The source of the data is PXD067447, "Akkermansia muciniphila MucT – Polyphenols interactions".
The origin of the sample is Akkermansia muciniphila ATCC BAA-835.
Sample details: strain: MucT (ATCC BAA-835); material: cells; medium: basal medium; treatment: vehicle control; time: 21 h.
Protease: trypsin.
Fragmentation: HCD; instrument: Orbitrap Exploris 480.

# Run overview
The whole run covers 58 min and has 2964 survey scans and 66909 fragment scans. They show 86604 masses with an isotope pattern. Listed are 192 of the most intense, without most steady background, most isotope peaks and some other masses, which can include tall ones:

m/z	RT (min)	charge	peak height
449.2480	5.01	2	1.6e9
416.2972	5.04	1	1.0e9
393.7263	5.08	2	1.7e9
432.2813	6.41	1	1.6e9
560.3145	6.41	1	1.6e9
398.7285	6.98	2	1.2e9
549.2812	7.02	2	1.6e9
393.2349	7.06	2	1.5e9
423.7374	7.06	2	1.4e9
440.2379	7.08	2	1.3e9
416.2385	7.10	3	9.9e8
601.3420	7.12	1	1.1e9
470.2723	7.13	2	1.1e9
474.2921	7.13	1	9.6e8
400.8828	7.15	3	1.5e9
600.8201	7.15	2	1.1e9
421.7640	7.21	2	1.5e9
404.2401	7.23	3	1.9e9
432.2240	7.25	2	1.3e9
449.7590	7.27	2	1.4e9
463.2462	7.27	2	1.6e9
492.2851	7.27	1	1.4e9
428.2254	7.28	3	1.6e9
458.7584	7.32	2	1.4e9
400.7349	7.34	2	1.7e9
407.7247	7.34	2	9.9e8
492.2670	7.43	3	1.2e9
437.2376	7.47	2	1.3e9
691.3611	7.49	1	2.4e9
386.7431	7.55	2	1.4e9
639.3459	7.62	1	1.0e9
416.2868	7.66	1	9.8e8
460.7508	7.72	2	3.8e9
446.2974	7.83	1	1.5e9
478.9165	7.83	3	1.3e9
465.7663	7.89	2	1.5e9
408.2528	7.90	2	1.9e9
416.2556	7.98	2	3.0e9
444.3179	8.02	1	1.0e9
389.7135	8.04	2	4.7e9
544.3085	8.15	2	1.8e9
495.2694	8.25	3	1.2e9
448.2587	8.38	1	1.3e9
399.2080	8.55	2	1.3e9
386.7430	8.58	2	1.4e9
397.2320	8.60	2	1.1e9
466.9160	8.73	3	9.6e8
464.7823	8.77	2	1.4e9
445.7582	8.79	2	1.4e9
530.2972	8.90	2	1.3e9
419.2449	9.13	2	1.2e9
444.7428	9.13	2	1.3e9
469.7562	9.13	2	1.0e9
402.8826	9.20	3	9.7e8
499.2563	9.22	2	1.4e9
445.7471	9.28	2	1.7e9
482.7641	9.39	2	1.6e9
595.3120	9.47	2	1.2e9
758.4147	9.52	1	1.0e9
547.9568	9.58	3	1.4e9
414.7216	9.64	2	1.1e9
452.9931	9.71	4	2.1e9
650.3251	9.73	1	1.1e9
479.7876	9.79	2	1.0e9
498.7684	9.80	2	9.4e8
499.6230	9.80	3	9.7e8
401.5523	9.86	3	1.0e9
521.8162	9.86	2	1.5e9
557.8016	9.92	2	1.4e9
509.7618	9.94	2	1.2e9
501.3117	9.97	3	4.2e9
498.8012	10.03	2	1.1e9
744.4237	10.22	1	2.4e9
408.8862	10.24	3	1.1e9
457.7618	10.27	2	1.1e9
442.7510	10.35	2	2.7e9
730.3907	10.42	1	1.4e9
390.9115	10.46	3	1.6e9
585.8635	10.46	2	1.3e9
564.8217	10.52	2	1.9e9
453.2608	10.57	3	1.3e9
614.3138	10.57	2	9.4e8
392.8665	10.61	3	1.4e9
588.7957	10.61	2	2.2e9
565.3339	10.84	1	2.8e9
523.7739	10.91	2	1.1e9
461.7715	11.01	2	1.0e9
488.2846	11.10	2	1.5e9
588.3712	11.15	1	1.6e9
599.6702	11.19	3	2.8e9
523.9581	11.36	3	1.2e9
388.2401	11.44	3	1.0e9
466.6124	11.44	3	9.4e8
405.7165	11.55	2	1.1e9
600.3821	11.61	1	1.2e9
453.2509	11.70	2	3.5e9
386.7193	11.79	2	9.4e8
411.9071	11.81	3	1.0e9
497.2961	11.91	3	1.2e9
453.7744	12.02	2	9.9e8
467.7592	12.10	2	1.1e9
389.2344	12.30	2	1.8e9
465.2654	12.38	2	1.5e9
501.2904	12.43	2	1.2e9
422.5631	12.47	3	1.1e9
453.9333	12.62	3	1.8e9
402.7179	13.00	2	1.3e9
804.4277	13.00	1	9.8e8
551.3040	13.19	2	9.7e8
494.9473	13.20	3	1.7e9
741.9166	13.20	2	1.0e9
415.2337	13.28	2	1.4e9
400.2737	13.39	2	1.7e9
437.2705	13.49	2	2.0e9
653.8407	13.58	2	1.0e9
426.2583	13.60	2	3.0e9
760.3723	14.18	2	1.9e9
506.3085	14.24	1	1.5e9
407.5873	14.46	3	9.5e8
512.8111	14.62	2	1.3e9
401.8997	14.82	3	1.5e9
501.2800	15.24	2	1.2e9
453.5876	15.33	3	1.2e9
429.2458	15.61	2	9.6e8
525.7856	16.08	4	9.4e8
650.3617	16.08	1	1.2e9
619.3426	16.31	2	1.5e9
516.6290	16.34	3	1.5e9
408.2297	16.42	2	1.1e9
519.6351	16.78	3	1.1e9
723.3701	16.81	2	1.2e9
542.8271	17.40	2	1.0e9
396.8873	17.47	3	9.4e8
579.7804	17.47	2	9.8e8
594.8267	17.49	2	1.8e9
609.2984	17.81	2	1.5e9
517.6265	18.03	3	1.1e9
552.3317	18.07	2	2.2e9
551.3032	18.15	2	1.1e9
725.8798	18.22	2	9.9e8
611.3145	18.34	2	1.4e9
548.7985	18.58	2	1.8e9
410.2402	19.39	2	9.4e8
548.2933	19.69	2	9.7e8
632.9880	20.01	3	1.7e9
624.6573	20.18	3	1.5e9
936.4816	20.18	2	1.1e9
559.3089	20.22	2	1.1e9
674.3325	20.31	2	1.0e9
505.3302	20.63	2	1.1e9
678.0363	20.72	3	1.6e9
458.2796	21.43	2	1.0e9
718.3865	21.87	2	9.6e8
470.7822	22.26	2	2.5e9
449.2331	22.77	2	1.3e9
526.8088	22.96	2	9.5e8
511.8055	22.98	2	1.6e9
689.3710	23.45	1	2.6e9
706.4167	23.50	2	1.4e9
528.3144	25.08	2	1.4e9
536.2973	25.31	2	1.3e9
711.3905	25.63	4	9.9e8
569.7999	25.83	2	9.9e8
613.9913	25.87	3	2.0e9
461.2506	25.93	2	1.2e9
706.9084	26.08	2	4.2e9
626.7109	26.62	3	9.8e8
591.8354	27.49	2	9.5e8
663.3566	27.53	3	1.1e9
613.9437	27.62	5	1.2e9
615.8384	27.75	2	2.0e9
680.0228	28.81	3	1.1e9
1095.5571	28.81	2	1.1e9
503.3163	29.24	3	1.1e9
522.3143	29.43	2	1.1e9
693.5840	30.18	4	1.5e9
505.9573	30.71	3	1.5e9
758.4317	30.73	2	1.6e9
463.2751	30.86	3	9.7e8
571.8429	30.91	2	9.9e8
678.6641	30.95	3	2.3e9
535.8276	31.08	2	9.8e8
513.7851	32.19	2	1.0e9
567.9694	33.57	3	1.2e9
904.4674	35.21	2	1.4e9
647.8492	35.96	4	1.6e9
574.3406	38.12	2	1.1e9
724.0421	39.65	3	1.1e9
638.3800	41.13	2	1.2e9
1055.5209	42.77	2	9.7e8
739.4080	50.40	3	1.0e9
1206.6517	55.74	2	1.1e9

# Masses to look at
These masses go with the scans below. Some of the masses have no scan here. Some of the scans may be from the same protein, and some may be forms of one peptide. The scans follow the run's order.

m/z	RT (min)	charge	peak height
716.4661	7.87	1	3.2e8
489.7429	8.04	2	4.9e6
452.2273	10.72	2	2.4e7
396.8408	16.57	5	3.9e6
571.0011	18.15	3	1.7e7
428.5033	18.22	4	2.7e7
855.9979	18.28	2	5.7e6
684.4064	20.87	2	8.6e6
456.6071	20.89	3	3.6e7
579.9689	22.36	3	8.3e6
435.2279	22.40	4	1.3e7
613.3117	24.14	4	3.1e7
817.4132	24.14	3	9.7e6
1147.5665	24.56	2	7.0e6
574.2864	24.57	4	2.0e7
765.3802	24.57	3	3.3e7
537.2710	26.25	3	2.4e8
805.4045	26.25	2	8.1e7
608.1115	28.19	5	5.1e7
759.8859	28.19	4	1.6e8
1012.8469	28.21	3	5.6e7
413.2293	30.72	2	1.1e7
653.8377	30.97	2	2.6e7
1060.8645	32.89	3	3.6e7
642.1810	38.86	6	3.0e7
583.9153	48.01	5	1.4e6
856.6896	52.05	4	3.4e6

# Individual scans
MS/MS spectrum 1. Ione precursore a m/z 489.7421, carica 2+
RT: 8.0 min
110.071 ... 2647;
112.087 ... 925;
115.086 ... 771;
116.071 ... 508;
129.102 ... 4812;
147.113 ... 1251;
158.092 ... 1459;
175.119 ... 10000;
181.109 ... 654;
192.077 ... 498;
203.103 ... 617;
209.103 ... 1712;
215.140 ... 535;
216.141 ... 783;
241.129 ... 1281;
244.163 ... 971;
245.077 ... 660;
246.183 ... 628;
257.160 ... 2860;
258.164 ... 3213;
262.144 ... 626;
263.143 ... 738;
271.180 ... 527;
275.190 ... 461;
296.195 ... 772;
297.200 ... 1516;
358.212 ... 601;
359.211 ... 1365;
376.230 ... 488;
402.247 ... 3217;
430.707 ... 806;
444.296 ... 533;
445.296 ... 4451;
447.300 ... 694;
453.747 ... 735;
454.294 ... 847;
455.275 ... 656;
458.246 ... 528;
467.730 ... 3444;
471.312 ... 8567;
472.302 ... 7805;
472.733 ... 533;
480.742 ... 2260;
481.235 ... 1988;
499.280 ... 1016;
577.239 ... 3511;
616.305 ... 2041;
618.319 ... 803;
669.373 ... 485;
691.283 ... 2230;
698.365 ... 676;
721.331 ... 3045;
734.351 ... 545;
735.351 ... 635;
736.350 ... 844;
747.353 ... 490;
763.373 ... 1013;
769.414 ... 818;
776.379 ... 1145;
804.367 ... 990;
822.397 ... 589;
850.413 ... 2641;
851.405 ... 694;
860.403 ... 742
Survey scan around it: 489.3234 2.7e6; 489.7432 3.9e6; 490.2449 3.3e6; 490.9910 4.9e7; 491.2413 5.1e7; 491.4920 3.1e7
Assignment: TRCTDNLR
How sure: near certain
Peak identities: imm R-17 = 112.087, y1-17 = 158.092, y1 = 175.119, b2-17 = 241.129, y2-17 = 271.180, y3 = 402.247, y7-17^2 = 430.707, prec-18^2 = 480.742, b5 = 577.239, y5 = 618.319, b6 = 691.283, y6 = 721.331, b7 = 804.367, y7-17 = 860.403

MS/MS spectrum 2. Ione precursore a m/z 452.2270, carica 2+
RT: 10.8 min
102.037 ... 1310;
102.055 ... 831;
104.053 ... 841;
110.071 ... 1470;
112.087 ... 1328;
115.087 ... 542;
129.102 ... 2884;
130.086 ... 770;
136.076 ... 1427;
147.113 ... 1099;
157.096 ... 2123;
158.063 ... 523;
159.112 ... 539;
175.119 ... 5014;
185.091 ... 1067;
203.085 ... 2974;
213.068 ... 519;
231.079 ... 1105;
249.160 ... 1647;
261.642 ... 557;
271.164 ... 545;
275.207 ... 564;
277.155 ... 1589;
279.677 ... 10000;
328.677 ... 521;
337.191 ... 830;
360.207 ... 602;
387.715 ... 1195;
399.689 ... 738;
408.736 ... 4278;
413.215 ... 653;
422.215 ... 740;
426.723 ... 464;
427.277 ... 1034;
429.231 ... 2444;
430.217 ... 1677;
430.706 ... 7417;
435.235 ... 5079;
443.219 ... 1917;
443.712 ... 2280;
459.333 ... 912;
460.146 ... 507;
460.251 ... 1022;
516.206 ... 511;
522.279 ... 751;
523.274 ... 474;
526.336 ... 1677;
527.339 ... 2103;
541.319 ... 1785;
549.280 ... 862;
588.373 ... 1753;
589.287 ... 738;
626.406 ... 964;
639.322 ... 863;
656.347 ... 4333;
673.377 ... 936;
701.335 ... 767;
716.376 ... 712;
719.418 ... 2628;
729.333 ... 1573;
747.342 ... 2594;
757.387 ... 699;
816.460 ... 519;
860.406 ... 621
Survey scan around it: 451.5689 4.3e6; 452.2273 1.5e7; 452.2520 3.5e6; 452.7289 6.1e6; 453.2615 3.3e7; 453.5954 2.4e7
Assignment: [Delta:H(2)C(2)]-CTDNLRR
How sure: very likely
Peak identities: a1 = 102.037, imm R-17 = 112.087, y1 = 175.119, a2 = 203.085, b2-18 = 213.068, b2 = 231.079, y4-17^2 = 271.164, y4^2 = 279.677, y5-17^2 = 328.677, y5^2 = 337.191, y6^2 = 387.715, y3-17 = 427.277, prec-18^2 = 443.219, prec-17^2 = 443.712, b4 = 460.146, y4-17 = 541.319, y5-17 = 656.347, y5 = 673.377, a6 = 701.335, b6 = 729.333, y6-17 = 757.387

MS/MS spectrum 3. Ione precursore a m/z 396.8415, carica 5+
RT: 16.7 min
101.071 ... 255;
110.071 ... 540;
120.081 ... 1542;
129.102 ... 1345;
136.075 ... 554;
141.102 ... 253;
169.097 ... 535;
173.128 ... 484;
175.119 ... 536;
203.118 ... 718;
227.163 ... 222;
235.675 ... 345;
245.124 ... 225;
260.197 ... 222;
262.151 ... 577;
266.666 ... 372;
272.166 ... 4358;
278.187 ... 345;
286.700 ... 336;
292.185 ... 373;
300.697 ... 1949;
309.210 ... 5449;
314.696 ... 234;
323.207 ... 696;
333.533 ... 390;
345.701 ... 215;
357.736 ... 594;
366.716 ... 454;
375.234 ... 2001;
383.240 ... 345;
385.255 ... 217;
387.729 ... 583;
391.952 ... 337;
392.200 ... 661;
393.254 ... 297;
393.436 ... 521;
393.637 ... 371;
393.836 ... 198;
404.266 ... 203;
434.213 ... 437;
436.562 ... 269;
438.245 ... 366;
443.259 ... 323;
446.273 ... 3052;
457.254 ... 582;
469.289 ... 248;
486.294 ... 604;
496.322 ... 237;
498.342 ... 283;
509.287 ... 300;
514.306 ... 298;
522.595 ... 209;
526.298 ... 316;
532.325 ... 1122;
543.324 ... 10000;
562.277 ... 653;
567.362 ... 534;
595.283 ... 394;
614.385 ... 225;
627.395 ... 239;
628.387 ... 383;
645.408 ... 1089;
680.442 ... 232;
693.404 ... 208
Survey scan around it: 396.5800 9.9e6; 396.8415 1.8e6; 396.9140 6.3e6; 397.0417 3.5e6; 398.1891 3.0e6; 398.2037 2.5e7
Assignment: LRSQKHYLQLVKPELK
How sure: very likely
Peak identities: imm Q = 101.071, imm H = 110.071, y1-18 = 129.102, imm Y = 136.075, y2 = 260.197, b6-18^2 = 366.716, prec-17^5 = 393.436, prec-17^5+i = 393.637, prec-17^5+2i = 393.836, b7^2 = 457.254, y8-17^2 = 469.289, y4 = 486.294, y5 = 614.385
Probable co-eluting peptide: KKQLFPAISR/3 at m/z 396.58, with y1 = 175.119, y2 = 262.151, y3 = 375.234, b3 = 385.255, y4 = 446.273, b4 = 498.342, y5 = 543.324, b5 = 645.408

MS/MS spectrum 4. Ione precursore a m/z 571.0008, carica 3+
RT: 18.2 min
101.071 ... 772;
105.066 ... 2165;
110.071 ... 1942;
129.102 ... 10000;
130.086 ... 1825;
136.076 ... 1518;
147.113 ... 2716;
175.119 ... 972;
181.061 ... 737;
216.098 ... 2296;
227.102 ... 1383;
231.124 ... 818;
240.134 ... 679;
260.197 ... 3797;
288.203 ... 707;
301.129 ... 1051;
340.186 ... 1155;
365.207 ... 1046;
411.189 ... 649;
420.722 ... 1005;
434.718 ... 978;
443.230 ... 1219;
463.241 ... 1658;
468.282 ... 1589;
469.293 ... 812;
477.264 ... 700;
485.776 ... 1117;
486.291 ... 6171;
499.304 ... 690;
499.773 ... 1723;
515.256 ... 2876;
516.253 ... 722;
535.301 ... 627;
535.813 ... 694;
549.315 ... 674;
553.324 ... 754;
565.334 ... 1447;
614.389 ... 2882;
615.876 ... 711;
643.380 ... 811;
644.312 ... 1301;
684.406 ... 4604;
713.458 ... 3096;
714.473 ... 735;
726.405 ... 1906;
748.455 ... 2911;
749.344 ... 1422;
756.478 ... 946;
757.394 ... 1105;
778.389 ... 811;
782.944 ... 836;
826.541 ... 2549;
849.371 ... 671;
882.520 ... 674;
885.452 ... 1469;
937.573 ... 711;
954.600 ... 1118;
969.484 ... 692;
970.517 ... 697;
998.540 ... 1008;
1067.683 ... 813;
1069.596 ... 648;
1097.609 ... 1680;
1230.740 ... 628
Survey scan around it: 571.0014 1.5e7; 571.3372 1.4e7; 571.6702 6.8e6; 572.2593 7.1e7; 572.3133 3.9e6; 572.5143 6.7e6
Relative to scan 3, this peptide measures about 269.19 Da lighter. The peaks in common include scan 3's y2, y4 and y5.
Assignment: SQKHYLQLVKPELK
How sure: near certain
Peak identities: imm Q = 101.071, imm H = 110.071, y1-18 = 129.102, y1-17 = 130.086, imm Y = 136.076, y1 = 147.113, b2 = 216.098, int(PE) = 227.102, y2 = 260.197, int(HY) = 301.129, int(PEL) = 340.186, b7-17^2 = 434.718, b7^2 = 443.230, b4-18 = 463.241, y4-18 = 468.282, y8-17^2 = 469.293, y4 = 486.291, y12^3 = 499.304, b8^2 = 499.773, b9^2 = 549.315, prec-17^3 = 565.334, y5 = 614.389, y10^2 = 615.876, b5 = 644.312, y11^2 = 684.406, y6 = 713.458, b12^2 = 726.405, y12^2 = 748.455, b6 = 757.394, b13^2 = 782.944, y7 = 826.541, b7 = 885.452, y8-17 = 937.573, y8 = 954.600, b8 = 998.540, y9 = 1067.683, b9 = 1097.609, y10 = 1230.740

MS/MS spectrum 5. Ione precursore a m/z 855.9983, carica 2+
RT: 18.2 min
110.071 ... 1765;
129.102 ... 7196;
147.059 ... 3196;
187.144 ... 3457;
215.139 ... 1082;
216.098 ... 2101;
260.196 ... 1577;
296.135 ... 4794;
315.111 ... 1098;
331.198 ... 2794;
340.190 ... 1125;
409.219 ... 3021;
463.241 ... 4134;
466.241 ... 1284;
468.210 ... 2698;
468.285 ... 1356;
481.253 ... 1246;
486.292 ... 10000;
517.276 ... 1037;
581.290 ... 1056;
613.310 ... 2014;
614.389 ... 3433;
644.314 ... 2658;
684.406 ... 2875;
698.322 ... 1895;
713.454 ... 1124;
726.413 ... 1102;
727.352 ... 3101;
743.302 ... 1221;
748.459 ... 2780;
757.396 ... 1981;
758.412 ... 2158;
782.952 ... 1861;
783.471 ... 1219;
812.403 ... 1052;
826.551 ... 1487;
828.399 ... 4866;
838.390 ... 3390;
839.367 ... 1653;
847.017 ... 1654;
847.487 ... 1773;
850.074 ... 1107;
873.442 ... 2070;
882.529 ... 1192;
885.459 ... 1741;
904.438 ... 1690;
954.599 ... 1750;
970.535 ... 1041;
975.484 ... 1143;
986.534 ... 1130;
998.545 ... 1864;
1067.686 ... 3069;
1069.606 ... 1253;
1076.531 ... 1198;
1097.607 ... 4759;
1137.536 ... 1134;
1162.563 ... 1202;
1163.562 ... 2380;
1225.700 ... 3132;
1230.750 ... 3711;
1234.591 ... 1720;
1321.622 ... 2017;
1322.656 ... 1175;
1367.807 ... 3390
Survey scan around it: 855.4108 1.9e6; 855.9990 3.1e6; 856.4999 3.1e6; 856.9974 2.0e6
The same neutral mass as scan 4, in a different charge state and at about the same time. Shared peaks include scan 4's y5, y6, y7, y8, y9, y10, y11^2 and y12^2.
Assignment: SQKHYLQLVKPELK
How sure: near certain
Peak identities: imm H = 110.071, y1-18 = 129.102, b2 = 216.098, y2 = 260.196, int(PEL) = 340.190, b4-18 = 463.241, y4-18 = 468.285, b4 = 481.253, y4 = 486.292, y5 = 614.389, b5 = 644.314, y11^2 = 684.406, y6 = 713.454, b12^2 = 726.413, y12^2 = 748.459, b6 = 757.396, b13^2 = 782.952, y7 = 826.551, prec-17^2 = 847.487, b7 = 885.459, y8 = 954.599, b8 = 998.545, y9 = 1067.686, b9 = 1097.607, b10 = 1225.700, y10 = 1230.750, y11 = 1367.807

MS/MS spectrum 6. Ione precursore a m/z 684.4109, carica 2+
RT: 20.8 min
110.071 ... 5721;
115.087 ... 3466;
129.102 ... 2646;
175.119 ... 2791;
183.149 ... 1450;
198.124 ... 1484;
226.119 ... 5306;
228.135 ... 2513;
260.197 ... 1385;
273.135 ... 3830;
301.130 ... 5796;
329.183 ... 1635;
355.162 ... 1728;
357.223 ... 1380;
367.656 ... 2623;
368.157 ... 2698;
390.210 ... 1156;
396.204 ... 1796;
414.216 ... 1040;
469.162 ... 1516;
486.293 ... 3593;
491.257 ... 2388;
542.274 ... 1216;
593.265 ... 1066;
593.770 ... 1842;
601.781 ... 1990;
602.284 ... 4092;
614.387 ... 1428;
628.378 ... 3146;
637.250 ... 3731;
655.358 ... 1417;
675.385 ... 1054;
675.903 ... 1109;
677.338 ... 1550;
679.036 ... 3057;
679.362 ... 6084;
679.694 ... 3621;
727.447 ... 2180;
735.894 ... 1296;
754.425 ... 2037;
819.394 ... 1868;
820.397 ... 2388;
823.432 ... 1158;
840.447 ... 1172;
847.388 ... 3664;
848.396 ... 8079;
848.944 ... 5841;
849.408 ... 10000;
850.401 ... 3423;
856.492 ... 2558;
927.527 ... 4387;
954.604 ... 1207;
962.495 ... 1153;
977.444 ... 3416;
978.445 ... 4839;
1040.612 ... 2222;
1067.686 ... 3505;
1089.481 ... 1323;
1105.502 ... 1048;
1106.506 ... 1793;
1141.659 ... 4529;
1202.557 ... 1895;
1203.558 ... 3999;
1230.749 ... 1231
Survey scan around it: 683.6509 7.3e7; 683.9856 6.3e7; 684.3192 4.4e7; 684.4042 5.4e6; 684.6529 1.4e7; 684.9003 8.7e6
Compared with scan 4, this peptide measures about 343.17 Da lighter. The peaks in common include that scan's y2, y4, y5, y8, y9 and y10. Shifted by that mass: scan 4's b6 to 414.216 (b3 here), b7 to 542.274 (b4 here), b8 to 655.358 (b5 here), b9 to 754.425 (b6 here).
Assignment: HYLQLVKPELK
How sure: very likely
Peak identities: imm H = 110.071, y1-18 = 129.102, y2 = 260.197, a2 = 273.135, b2 = 301.130, b3-18 = 396.204, b3 = 414.216, y4 = 486.293, b4 = 542.274, y5 = 614.387, b5 = 655.358, b6 = 754.425, y8 = 954.604, y9 = 1067.686, y10 = 1230.749
Probable co-eluting peptide: GCNHGPAPIPQEGNWTQSR/3 at m/z 683.65, with y1 = 175.119, y3 = 390.210, b5 = 469.162, y4 = 491.257, b7 = 637.250, y5 = 677.338, b9 = 847.388, y8 = 977.444, y9 = 1105.502, y10 = 1202.557

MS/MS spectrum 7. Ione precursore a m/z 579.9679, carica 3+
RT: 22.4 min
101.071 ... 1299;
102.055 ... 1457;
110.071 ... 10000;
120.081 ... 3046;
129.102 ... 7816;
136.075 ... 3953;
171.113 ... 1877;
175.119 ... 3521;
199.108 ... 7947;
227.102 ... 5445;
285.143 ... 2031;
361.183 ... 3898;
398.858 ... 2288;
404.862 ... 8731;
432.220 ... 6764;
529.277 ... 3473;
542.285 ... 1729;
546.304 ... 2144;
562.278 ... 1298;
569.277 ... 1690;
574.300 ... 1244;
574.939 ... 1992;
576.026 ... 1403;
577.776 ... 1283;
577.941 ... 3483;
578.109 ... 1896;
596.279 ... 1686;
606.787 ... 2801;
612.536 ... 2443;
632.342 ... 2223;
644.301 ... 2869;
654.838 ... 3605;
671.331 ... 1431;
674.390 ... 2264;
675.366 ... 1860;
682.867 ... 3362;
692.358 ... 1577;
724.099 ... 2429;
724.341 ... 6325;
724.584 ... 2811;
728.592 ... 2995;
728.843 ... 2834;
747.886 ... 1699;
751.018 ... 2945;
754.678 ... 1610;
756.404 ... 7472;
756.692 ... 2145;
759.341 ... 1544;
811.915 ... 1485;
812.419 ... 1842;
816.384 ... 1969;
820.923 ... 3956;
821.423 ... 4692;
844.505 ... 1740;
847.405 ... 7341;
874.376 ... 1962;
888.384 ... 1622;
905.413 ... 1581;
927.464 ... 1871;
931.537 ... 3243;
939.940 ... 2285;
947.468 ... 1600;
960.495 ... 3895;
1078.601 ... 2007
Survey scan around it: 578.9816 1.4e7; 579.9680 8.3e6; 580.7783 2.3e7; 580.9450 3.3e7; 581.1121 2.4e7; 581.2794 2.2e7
Assignment: PEFTNAFSGLKENRK
How sure: near certain
Peak identities: imm E = 102.055, imm F = 120.081, y1-18 = 129.102, a2 = 199.108, b2 = 227.102, y4-17 = 529.277, y4 = 546.304, prec-17^3 = 574.300, y11^2 = 632.342, y5 = 674.390, y12^2 = 682.867, y13-17^2 = 747.886, y13^2 = 756.404, y14-18^2 = 811.915, y14-17^2 = 812.419, y14^2 = 820.923, y14^2+i = 821.423, y7 = 844.505, y8 = 931.537, y9 = 1078.601

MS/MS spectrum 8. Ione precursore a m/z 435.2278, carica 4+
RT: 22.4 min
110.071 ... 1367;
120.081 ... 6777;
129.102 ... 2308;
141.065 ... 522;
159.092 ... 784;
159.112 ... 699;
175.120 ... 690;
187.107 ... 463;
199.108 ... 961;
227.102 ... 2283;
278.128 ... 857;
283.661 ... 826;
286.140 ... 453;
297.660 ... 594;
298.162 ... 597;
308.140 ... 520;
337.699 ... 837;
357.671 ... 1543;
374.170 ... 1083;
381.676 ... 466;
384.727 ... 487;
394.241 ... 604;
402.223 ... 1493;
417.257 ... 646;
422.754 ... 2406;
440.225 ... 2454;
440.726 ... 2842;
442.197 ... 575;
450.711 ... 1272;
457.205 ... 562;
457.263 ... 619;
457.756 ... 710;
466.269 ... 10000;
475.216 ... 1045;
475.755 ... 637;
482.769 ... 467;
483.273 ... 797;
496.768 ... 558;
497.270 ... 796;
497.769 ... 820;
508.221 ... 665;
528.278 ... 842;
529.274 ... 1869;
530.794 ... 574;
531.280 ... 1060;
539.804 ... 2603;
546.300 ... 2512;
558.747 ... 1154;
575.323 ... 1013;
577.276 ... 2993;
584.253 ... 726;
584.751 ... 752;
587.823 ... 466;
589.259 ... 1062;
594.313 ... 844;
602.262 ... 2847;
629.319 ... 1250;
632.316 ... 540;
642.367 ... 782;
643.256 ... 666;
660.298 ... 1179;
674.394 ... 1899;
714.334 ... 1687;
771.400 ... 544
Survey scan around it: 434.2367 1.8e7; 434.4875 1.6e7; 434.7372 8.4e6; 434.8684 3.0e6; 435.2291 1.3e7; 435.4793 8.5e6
The same neutral mass as scan 7, in a different charge state and at about the same time. Shared peaks include scan 7's b2, y4 and y5.
Assignment: PEFTNAFSGLKENRK
How sure: near certain
Peak identities: imm F = 120.081, y1-18 = 129.102, a2 = 199.108, b2 = 227.102, y5^2 = 337.699, b3 = 374.170, y6^2 = 394.241, y3 = 417.257, y7^2 = 422.754, b4-18 = 457.205, y8-18^2 = 457.263, y8-17^2 = 457.756, y8^2 = 466.269, b4 = 475.216, y4-17 = 529.274, y9-18^2 = 530.794, y9^2 = 539.804, y4 = 546.300, y10^2 = 575.323, b5 = 589.259, b6 = 660.298, y5 = 674.394

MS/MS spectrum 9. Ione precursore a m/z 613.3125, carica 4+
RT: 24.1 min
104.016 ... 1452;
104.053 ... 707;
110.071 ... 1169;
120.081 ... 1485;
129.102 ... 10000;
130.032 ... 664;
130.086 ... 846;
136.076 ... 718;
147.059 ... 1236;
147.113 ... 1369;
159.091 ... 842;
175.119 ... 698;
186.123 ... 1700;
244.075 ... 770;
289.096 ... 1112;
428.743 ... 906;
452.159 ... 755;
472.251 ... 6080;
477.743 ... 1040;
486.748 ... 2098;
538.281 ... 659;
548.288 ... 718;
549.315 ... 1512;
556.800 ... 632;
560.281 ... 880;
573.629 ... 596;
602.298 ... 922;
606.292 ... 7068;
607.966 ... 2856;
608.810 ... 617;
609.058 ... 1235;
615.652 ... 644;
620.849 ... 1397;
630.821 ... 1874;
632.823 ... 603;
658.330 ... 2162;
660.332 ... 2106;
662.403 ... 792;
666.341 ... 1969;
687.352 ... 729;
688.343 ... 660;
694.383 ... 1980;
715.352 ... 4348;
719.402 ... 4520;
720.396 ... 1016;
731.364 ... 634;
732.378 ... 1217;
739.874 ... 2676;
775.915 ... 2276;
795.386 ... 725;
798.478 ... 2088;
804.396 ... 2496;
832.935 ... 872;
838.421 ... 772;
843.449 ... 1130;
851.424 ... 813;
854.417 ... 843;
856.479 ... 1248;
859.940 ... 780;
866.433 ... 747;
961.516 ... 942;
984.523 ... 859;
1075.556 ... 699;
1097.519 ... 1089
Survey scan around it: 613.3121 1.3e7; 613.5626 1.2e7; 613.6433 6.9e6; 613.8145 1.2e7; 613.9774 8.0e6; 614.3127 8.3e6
Assignment: RISDWGKEFAGQNGGKLPSSGMK
How sure: near certain
Peak identities: imm M = 104.053, imm F = 120.081, y1-18 = 129.102, y1-17 = 130.086, y1 = 147.113, imm W = 159.091, int(GK) = 186.123, b4 = 472.251, b8-18^2 = 477.743, b8^2 = 486.748, y11^2 = 538.281, b9^2 = 560.281, y6 = 606.292, prec-18^4 = 608.810, prec-17^4 = 609.058, b17^3 = 615.652, y13^2 = 630.821, b5 = 658.330, y19^3 = 660.332, y14^2 = 666.341, a6 = 687.352, b12^2 = 688.343, b6 = 715.352, y15-17^2 = 731.364, y15^2 = 739.874, y16-18^2 = 795.386, y16^2 = 804.396, b7 = 843.449, b16^2 = 866.433, y10 = 961.516, y11 = 1075.556

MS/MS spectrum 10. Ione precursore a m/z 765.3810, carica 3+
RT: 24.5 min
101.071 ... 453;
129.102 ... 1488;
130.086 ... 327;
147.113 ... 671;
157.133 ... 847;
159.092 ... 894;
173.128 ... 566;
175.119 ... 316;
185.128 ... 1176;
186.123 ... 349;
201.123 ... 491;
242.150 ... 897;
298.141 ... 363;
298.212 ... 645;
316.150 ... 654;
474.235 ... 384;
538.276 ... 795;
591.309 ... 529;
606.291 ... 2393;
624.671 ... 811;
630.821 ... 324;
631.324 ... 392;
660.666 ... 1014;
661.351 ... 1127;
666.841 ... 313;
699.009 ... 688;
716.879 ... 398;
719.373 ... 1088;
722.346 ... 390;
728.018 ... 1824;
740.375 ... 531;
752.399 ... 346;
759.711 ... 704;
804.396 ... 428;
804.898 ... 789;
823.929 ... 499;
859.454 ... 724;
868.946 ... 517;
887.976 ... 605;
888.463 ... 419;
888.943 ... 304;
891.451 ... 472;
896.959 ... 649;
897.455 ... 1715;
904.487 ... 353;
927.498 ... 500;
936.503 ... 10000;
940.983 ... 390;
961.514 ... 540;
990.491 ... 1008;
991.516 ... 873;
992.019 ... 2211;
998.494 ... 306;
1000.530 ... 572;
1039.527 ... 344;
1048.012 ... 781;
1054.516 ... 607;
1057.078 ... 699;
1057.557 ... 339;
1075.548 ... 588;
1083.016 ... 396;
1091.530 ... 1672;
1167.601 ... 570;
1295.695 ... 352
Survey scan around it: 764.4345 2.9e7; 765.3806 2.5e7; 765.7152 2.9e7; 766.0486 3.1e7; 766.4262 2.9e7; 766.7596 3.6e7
Relative to scan 9, the neutral mass is about 156.10 Da lighter. The peaks in common include that scan's y1, y6, y10, y11, y11^2, y13^2 and y16^2. Shifted by that mass: scan 9's b4 to 316.150 (b3 here).
Assignment: ISDWGKEFAGQNGGKLPSSGMK
How sure: near certain
Peak identities: imm Q = 101.071, y1-18 = 129.102, y1-17 = 130.086, y1 = 147.113, imm W = 159.092, a2 = 173.128, b2 = 201.123, b3-18 = 298.141, b3 = 316.150, y11^2 = 538.276, y6 = 606.291, y13^2 = 630.821, y13^2+i = 631.324, y7 = 719.373, y16^2 = 804.396, y16^2+i = 804.898, y18^2 = 896.959, y9 = 904.487, y10 = 961.514, y11 = 1075.548

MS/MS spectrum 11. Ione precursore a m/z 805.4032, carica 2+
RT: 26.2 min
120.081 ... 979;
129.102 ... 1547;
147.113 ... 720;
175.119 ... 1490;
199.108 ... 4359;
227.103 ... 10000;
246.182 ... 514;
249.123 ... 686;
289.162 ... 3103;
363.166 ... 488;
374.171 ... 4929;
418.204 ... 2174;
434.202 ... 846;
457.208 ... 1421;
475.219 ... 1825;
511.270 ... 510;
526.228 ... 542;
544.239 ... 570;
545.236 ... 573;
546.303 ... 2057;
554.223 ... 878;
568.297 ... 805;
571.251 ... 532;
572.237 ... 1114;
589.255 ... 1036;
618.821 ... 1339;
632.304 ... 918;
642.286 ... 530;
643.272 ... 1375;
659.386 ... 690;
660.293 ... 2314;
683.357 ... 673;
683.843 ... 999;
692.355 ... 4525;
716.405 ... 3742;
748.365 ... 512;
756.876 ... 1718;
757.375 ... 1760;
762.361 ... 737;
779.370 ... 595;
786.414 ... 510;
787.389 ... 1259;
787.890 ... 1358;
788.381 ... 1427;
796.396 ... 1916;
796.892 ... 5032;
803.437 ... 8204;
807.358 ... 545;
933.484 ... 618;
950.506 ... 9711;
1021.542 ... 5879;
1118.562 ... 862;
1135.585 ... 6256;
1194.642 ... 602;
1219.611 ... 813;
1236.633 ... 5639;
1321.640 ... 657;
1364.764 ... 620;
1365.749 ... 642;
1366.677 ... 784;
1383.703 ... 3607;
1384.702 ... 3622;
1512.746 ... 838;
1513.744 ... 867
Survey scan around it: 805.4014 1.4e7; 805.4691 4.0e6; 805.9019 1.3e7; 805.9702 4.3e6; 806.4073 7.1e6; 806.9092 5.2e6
Compared with scan 7, this peptide measures about 128.09 Da lighter. Recurring here: that scan's b2. Moved by the same mass: scan 7's y4 to 418.204 (y3 here), y5 to 546.303 (y4 here), y7 to 716.405 (y6 here), y8 to 803.437 (y7 here), y9 to 950.506 (y8 here).
Assignment: PEFTNAFSGLKENR
How sure: near certain
Peak identities: imm F = 120.081, y1 = 175.119, a2 = 199.108, b2 = 227.103, int(FT) = 249.123, y2 = 289.162, int(FTN) = 363.166, b3 = 374.171, y3 = 418.204, int(FTNA) = 434.202, b4-18 = 457.208, b4 = 475.219, y9^2 = 511.270, y4 = 546.303, y10^2 = 568.297, b5-18 = 571.251, b5-17 = 572.237, y11^2 = 618.821, a6 = 632.304, b6-18 = 642.286, b6-17 = 643.272, y5 = 659.386, b6 = 660.293, y12-17^2 = 683.843, y12^2 = 692.355, y6 = 716.405, y13-17^2 = 748.365, y13^2 = 756.876, y13^2+i = 757.375, y7-17 = 786.414, prec-18^2 = 796.396, prec-17^2 = 796.892, y7 = 803.437, y8-17 = 933.484, y8 = 950.506, y9 = 1021.542, y10-17 = 1118.562, y10 = 1135.585, y11-17 = 1219.611, y11 = 1236.633, b12 = 1321.640, y12-17 = 1366.677, y12 = 1383.703, y12+i = 1384.702, y13 = 1512.746, y13+i = 1513.744

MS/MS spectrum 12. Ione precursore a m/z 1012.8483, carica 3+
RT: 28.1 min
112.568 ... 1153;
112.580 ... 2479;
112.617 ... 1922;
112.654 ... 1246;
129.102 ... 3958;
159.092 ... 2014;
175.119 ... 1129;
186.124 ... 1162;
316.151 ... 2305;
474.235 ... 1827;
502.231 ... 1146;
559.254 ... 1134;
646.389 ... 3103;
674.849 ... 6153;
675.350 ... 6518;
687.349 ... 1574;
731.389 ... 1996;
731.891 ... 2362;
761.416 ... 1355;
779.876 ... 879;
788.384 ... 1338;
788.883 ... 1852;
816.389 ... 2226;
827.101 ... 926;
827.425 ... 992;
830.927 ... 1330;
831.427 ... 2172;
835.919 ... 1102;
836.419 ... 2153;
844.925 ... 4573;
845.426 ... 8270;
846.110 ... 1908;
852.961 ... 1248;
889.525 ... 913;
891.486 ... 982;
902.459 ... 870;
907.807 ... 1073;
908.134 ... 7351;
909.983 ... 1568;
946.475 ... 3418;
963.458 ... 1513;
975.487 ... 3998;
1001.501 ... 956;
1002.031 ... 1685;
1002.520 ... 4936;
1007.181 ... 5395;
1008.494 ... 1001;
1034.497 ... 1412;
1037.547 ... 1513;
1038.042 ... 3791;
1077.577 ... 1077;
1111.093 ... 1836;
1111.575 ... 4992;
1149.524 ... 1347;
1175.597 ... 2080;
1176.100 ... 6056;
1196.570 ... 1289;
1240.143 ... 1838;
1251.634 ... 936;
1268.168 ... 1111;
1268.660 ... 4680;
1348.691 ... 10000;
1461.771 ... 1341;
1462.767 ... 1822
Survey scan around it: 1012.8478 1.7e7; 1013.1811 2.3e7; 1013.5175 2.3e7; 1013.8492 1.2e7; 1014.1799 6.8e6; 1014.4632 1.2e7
Compared with scan 10, the neutral mass is about 742.40 Da heavier. Recurring here: that scan's b3. Moved by the same mass, divided by the ion's charge: that scan's y6 to 1348.691 (y13 here), y7 to 1461.771 (y14 here), y13^2 to 1002.031 (y20^2 here), y16^2 to 1175.597 (y23^2 here), y18^2 to 1268.168 (y25^2 here).
Assignment: ISDWGKEFAGQNGGKLPSSGMKDSLLSAR
How sure: near certain
Peak identities: imm W = 159.092, y1 = 175.119, int(GK) = 186.124, b3 = 316.151, a4 = 474.235, b4 = 502.231, b5 = 559.254, y6 = 646.389, y13^2 = 674.849, y13^2+i = 675.350, b6 = 687.349, y14^2 = 731.389, y14^2+i = 731.891, y7 = 761.416, b15-17^2 = 779.876, b15^2 = 788.384, b15^2+i = 788.883, b7 = 816.389, b16-18^2 = 835.919, b16-17^2 = 836.419, b16^2 = 844.925, b16^2+i = 845.426, b8 = 963.458, y20^2 = 1002.031, prec-17^3 = 1007.181, b9 = 1034.497, y21^2 = 1037.547, y10 = 1077.577, y23^2 = 1175.597, y12 = 1251.634, y25^2 = 1268.168, y13 = 1348.691, y14 = 1461.771, y14+i = 1462.767

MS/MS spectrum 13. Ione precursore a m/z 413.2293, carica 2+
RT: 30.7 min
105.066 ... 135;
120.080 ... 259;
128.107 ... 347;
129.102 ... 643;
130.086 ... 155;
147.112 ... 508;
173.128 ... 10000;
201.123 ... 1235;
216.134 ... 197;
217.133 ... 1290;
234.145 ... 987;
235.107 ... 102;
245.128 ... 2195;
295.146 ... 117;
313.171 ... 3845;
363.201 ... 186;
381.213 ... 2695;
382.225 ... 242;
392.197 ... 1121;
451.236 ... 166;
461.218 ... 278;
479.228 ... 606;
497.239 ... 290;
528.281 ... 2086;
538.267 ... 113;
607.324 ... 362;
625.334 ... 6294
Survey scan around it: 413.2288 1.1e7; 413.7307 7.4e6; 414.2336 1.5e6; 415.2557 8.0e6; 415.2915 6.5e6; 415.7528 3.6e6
Assignment: SIPFFSK
How sure: near certain
Peak identities: imm F = 120.080, y1-18 = 129.102, y1-17 = 130.086, y1 = 147.112, a2 = 173.128, b2 = 201.123, y2-18 = 216.134, int(PF-28) = 217.133, y2 = 234.145, int(FS) = 235.107, int(PF) = 245.128, int(FF) = 295.146, y5^2 = 313.171, y3-18 = 363.201, y3 = 381.213, int(PFF) = 392.197, int(PFFS) = 479.228, y4 = 528.281, y5-18 = 607.324, y5 = 625.334

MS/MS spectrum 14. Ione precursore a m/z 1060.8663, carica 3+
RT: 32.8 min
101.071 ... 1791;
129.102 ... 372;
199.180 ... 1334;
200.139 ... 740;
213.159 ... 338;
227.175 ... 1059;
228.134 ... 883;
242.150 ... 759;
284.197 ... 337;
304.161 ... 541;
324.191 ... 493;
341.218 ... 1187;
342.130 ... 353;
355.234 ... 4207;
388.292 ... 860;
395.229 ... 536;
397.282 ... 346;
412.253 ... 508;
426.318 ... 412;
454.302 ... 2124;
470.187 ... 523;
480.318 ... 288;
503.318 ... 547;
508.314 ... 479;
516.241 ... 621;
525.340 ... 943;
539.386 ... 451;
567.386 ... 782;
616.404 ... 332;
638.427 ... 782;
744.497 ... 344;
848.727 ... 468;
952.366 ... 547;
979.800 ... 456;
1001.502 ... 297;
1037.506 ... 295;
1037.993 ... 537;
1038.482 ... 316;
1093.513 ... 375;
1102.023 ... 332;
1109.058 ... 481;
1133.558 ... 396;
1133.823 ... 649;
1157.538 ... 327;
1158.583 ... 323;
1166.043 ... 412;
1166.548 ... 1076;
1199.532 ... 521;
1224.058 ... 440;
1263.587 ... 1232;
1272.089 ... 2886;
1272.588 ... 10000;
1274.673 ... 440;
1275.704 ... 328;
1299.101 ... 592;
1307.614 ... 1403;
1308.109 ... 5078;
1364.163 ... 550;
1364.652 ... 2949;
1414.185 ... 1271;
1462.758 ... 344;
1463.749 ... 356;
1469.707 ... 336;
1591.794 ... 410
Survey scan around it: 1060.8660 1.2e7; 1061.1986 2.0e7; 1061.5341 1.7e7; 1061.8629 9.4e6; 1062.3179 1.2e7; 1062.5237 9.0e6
Assignment: LLQVLAPDEQGFYDEGMGETNEKIDKLK
How sure: near certain
Peak identities: imm Q = 101.071, y1-18 = 129.102, a2 = 199.180, b2 = 227.175, int(VLA) = 284.197, int(LQV) = 341.218, int(PDE) = 342.130, b3 = 355.234, y3 = 388.292, int(QVLA) = 412.253, b4 = 454.302, int(PDEQ) = 470.187, y4 = 503.318, b5 = 567.386, y5 = 616.404, b6 = 638.427, y6 = 744.497, y20-17^2 = 1157.538, y20^2 = 1166.043, y20^2+i = 1166.548, y22^2 = 1272.089, y23^2 = 1307.614, y13 = 1462.758, y14 = 1591.794

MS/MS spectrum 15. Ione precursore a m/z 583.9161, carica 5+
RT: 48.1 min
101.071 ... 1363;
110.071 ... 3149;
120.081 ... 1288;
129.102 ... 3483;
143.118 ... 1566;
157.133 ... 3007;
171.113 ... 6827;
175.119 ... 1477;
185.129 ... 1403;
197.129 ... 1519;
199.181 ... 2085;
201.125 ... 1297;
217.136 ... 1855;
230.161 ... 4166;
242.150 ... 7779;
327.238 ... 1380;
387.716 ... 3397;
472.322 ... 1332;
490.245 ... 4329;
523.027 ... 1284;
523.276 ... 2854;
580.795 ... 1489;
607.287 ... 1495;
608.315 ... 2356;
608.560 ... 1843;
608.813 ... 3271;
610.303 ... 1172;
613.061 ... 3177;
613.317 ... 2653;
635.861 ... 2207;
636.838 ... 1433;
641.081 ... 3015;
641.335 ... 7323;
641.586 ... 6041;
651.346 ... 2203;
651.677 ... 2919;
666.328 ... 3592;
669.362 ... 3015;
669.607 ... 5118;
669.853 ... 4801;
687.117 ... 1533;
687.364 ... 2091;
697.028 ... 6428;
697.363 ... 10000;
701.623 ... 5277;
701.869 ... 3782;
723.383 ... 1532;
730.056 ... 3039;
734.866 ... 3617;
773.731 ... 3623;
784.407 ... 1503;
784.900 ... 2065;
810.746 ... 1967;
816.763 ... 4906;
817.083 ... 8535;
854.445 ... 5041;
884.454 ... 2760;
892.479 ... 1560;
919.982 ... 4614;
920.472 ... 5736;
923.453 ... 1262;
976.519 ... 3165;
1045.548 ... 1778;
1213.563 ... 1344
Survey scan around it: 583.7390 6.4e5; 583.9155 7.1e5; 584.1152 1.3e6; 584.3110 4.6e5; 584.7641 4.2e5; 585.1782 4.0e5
Assignment: LGALLEMVHLASLVHDDVIDEADKRR
How sure: near certain
Peak identities: imm H = 110.071, a2 = 143.118, b2 = 171.113, y1 = 175.119, y3^2 = 230.161, b3 = 242.150, y6^2 = 387.716, y12^3 = 490.245, y10^2 = 608.813, y17^3 = 651.346, y17^3+i = 651.677, y11^2 = 666.328, y18^3 = 697.028, y18^3+i = 697.363, y19^3 = 730.056, y12^2 = 734.866, y20^3 = 773.731, y13^2 = 784.407, y21^3 = 816.763, y22^3 = 854.445, y15^2 = 884.454, y16^2 = 919.982, y17^2 = 976.519

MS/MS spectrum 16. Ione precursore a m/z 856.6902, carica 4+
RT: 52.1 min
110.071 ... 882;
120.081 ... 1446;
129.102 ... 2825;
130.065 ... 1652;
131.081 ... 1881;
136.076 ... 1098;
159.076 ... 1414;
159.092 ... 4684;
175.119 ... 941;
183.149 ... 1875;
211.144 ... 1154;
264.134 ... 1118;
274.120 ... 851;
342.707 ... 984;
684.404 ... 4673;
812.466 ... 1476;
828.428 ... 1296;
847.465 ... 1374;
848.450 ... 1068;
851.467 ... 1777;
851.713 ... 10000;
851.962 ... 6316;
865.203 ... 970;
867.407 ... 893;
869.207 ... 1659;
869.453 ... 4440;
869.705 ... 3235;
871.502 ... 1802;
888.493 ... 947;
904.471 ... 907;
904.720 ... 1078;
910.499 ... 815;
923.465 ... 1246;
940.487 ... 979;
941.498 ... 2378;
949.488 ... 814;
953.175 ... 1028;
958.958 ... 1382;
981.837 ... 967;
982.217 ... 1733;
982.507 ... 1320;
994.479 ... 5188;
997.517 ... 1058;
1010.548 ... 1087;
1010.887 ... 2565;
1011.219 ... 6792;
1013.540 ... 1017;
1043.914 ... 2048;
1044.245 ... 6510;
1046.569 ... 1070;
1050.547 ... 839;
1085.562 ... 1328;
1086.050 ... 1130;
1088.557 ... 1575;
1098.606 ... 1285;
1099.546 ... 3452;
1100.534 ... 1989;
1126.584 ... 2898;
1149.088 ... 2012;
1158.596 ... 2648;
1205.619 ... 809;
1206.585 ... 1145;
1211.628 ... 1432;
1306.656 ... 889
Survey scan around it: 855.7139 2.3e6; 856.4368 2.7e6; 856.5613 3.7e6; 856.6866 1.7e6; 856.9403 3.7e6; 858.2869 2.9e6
Assignment: DSLLSARECRNWWDALAPIVNAEQPDLIAR picked at isotope +1
How sure: very likely
Peak identities: imm W = 159.092, y1 = 175.119, y6^2 = 342.707, y6 = 684.404, y7 = 812.466, y8 = 941.498, b16^2 = 958.958, b17^2 = 994.479, b19^2 = 1099.546, y10 = 1126.584, b20^2 = 1149.088

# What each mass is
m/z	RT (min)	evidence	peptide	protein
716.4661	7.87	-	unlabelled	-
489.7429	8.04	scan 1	TRCTDNLR	Prepilin-type N-terminal cleavage/methylation domain-containing protein (B2UPC3)
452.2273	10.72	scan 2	[Delta:H(2)C(2)]-CTDNLRR	Prepilin-type N-terminal cleavage/methylation domain-containing protein (B2UPC3)
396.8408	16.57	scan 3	LRSQKHYLQLVKPELK	Polyprenyl synthetase (B2ULN0)
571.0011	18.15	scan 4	SQKHYLQLVKPELK	Polyprenyl synthetase (B2ULN0)
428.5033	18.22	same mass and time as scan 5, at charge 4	SQKHYLQLVKPELK	Polyprenyl synthetase (B2ULN0)
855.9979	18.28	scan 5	SQKHYLQLVKPELK	Polyprenyl synthetase (B2ULN0)
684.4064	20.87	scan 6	HYLQLVKPELK	Polyprenyl synthetase (B2ULN0)
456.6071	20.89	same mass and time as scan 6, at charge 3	HYLQLVKPELK	Polyprenyl synthetase (B2ULN0)
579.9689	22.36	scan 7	PEFTNAFSGLKENRK	Rubrerythrin diiron-binding domain-containing protein (B2UP94)
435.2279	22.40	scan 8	PEFTNAFSGLKENRK	Rubrerythrin diiron-binding domain-containing protein (B2UP94)
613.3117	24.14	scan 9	RISDWGKEFAGQNGGKLPSSGMK	Prepilin-type N-terminal cleavage/methylation domain-containing protein (B2UPC3)
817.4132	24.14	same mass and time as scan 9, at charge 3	RISDWGKEFAGQNGGKLPSSGMK	Prepilin-type N-terminal cleavage/methylation domain-containing protein (B2UPC3)
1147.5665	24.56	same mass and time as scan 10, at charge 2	ISDWGKEFAGQNGGKLPSSGMK	Prepilin-type N-terminal cleavage/methylation domain-containing protein (B2UPC3)
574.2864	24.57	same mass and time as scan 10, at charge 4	ISDWGKEFAGQNGGKLPSSGMK	Prepilin-type N-terminal cleavage/methylation domain-containing protein (B2UPC3)
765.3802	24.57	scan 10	ISDWGKEFAGQNGGKLPSSGMK	Prepilin-type N-terminal cleavage/methylation domain-containing protein (B2UPC3)
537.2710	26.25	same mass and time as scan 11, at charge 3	PEFTNAFSGLKENR	Rubrerythrin diiron-binding domain-containing protein (B2UP94)
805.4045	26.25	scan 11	PEFTNAFSGLKENR	Rubrerythrin diiron-binding domain-containing protein (B2UP94)
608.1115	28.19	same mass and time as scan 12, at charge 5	ISDWGKEFAGQNGGKLPSSGMKDSLLSAR	Prepilin-type N-terminal cleavage/methylation domain-containing protein (B2UPC3)
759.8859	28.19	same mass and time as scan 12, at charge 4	ISDWGKEFAGQNGGKLPSSGMKDSLLSAR	Prepilin-type N-terminal cleavage/methylation domain-containing protein (B2UPC3)
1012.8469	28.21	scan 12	ISDWGKEFAGQNGGKLPSSGMKDSLLSAR	Prepilin-type N-terminal cleavage/methylation domain-containing protein (B2UPC3)
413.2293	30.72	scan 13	SIPFFSK	Polyprenyl synthetase (B2ULN0)
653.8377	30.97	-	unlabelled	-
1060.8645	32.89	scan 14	LLQVLAPDEQGFYDEGMGETNEKIDKLK	Rubrerythrin diiron-binding domain-containing protein (B2UP94)
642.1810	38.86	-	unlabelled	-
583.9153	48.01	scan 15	LGALLEMVHLASLVHDDVIDEADKRR	Polyprenyl synthetase (B2ULN0)
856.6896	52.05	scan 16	DSLLSARECRNWWDALAPIVNAEQPDLIAR picked at isotope +1	Prepilin-type N-terminal cleavage/methylation domain-containing protein (B2UPC3)

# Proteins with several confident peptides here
- Scans 1, 2, 9, 10, 12 and 16: 6 peptides of Prepilin-type N-terminal cleavage/methylation domain-containing protein (Amuc_0563, B2UPC3). These scans cover residues 46-106 of its 227 residues.
- Scans 3, 4, 5, 6, 13 and 15: 5 peptides of Polyprenyl synthetase (Amuc_1597, B2ULN0). These scans cover residues 2-24 and 78-103 of its 336 residues.
- Scans 7, 8, 11 and 14: 3 peptides of Rubrerythrin diiron-binding domain-containing protein (Amuc_2055, B2UP94). These scans cover residues 2-16 and 73-100 of its 114 residues.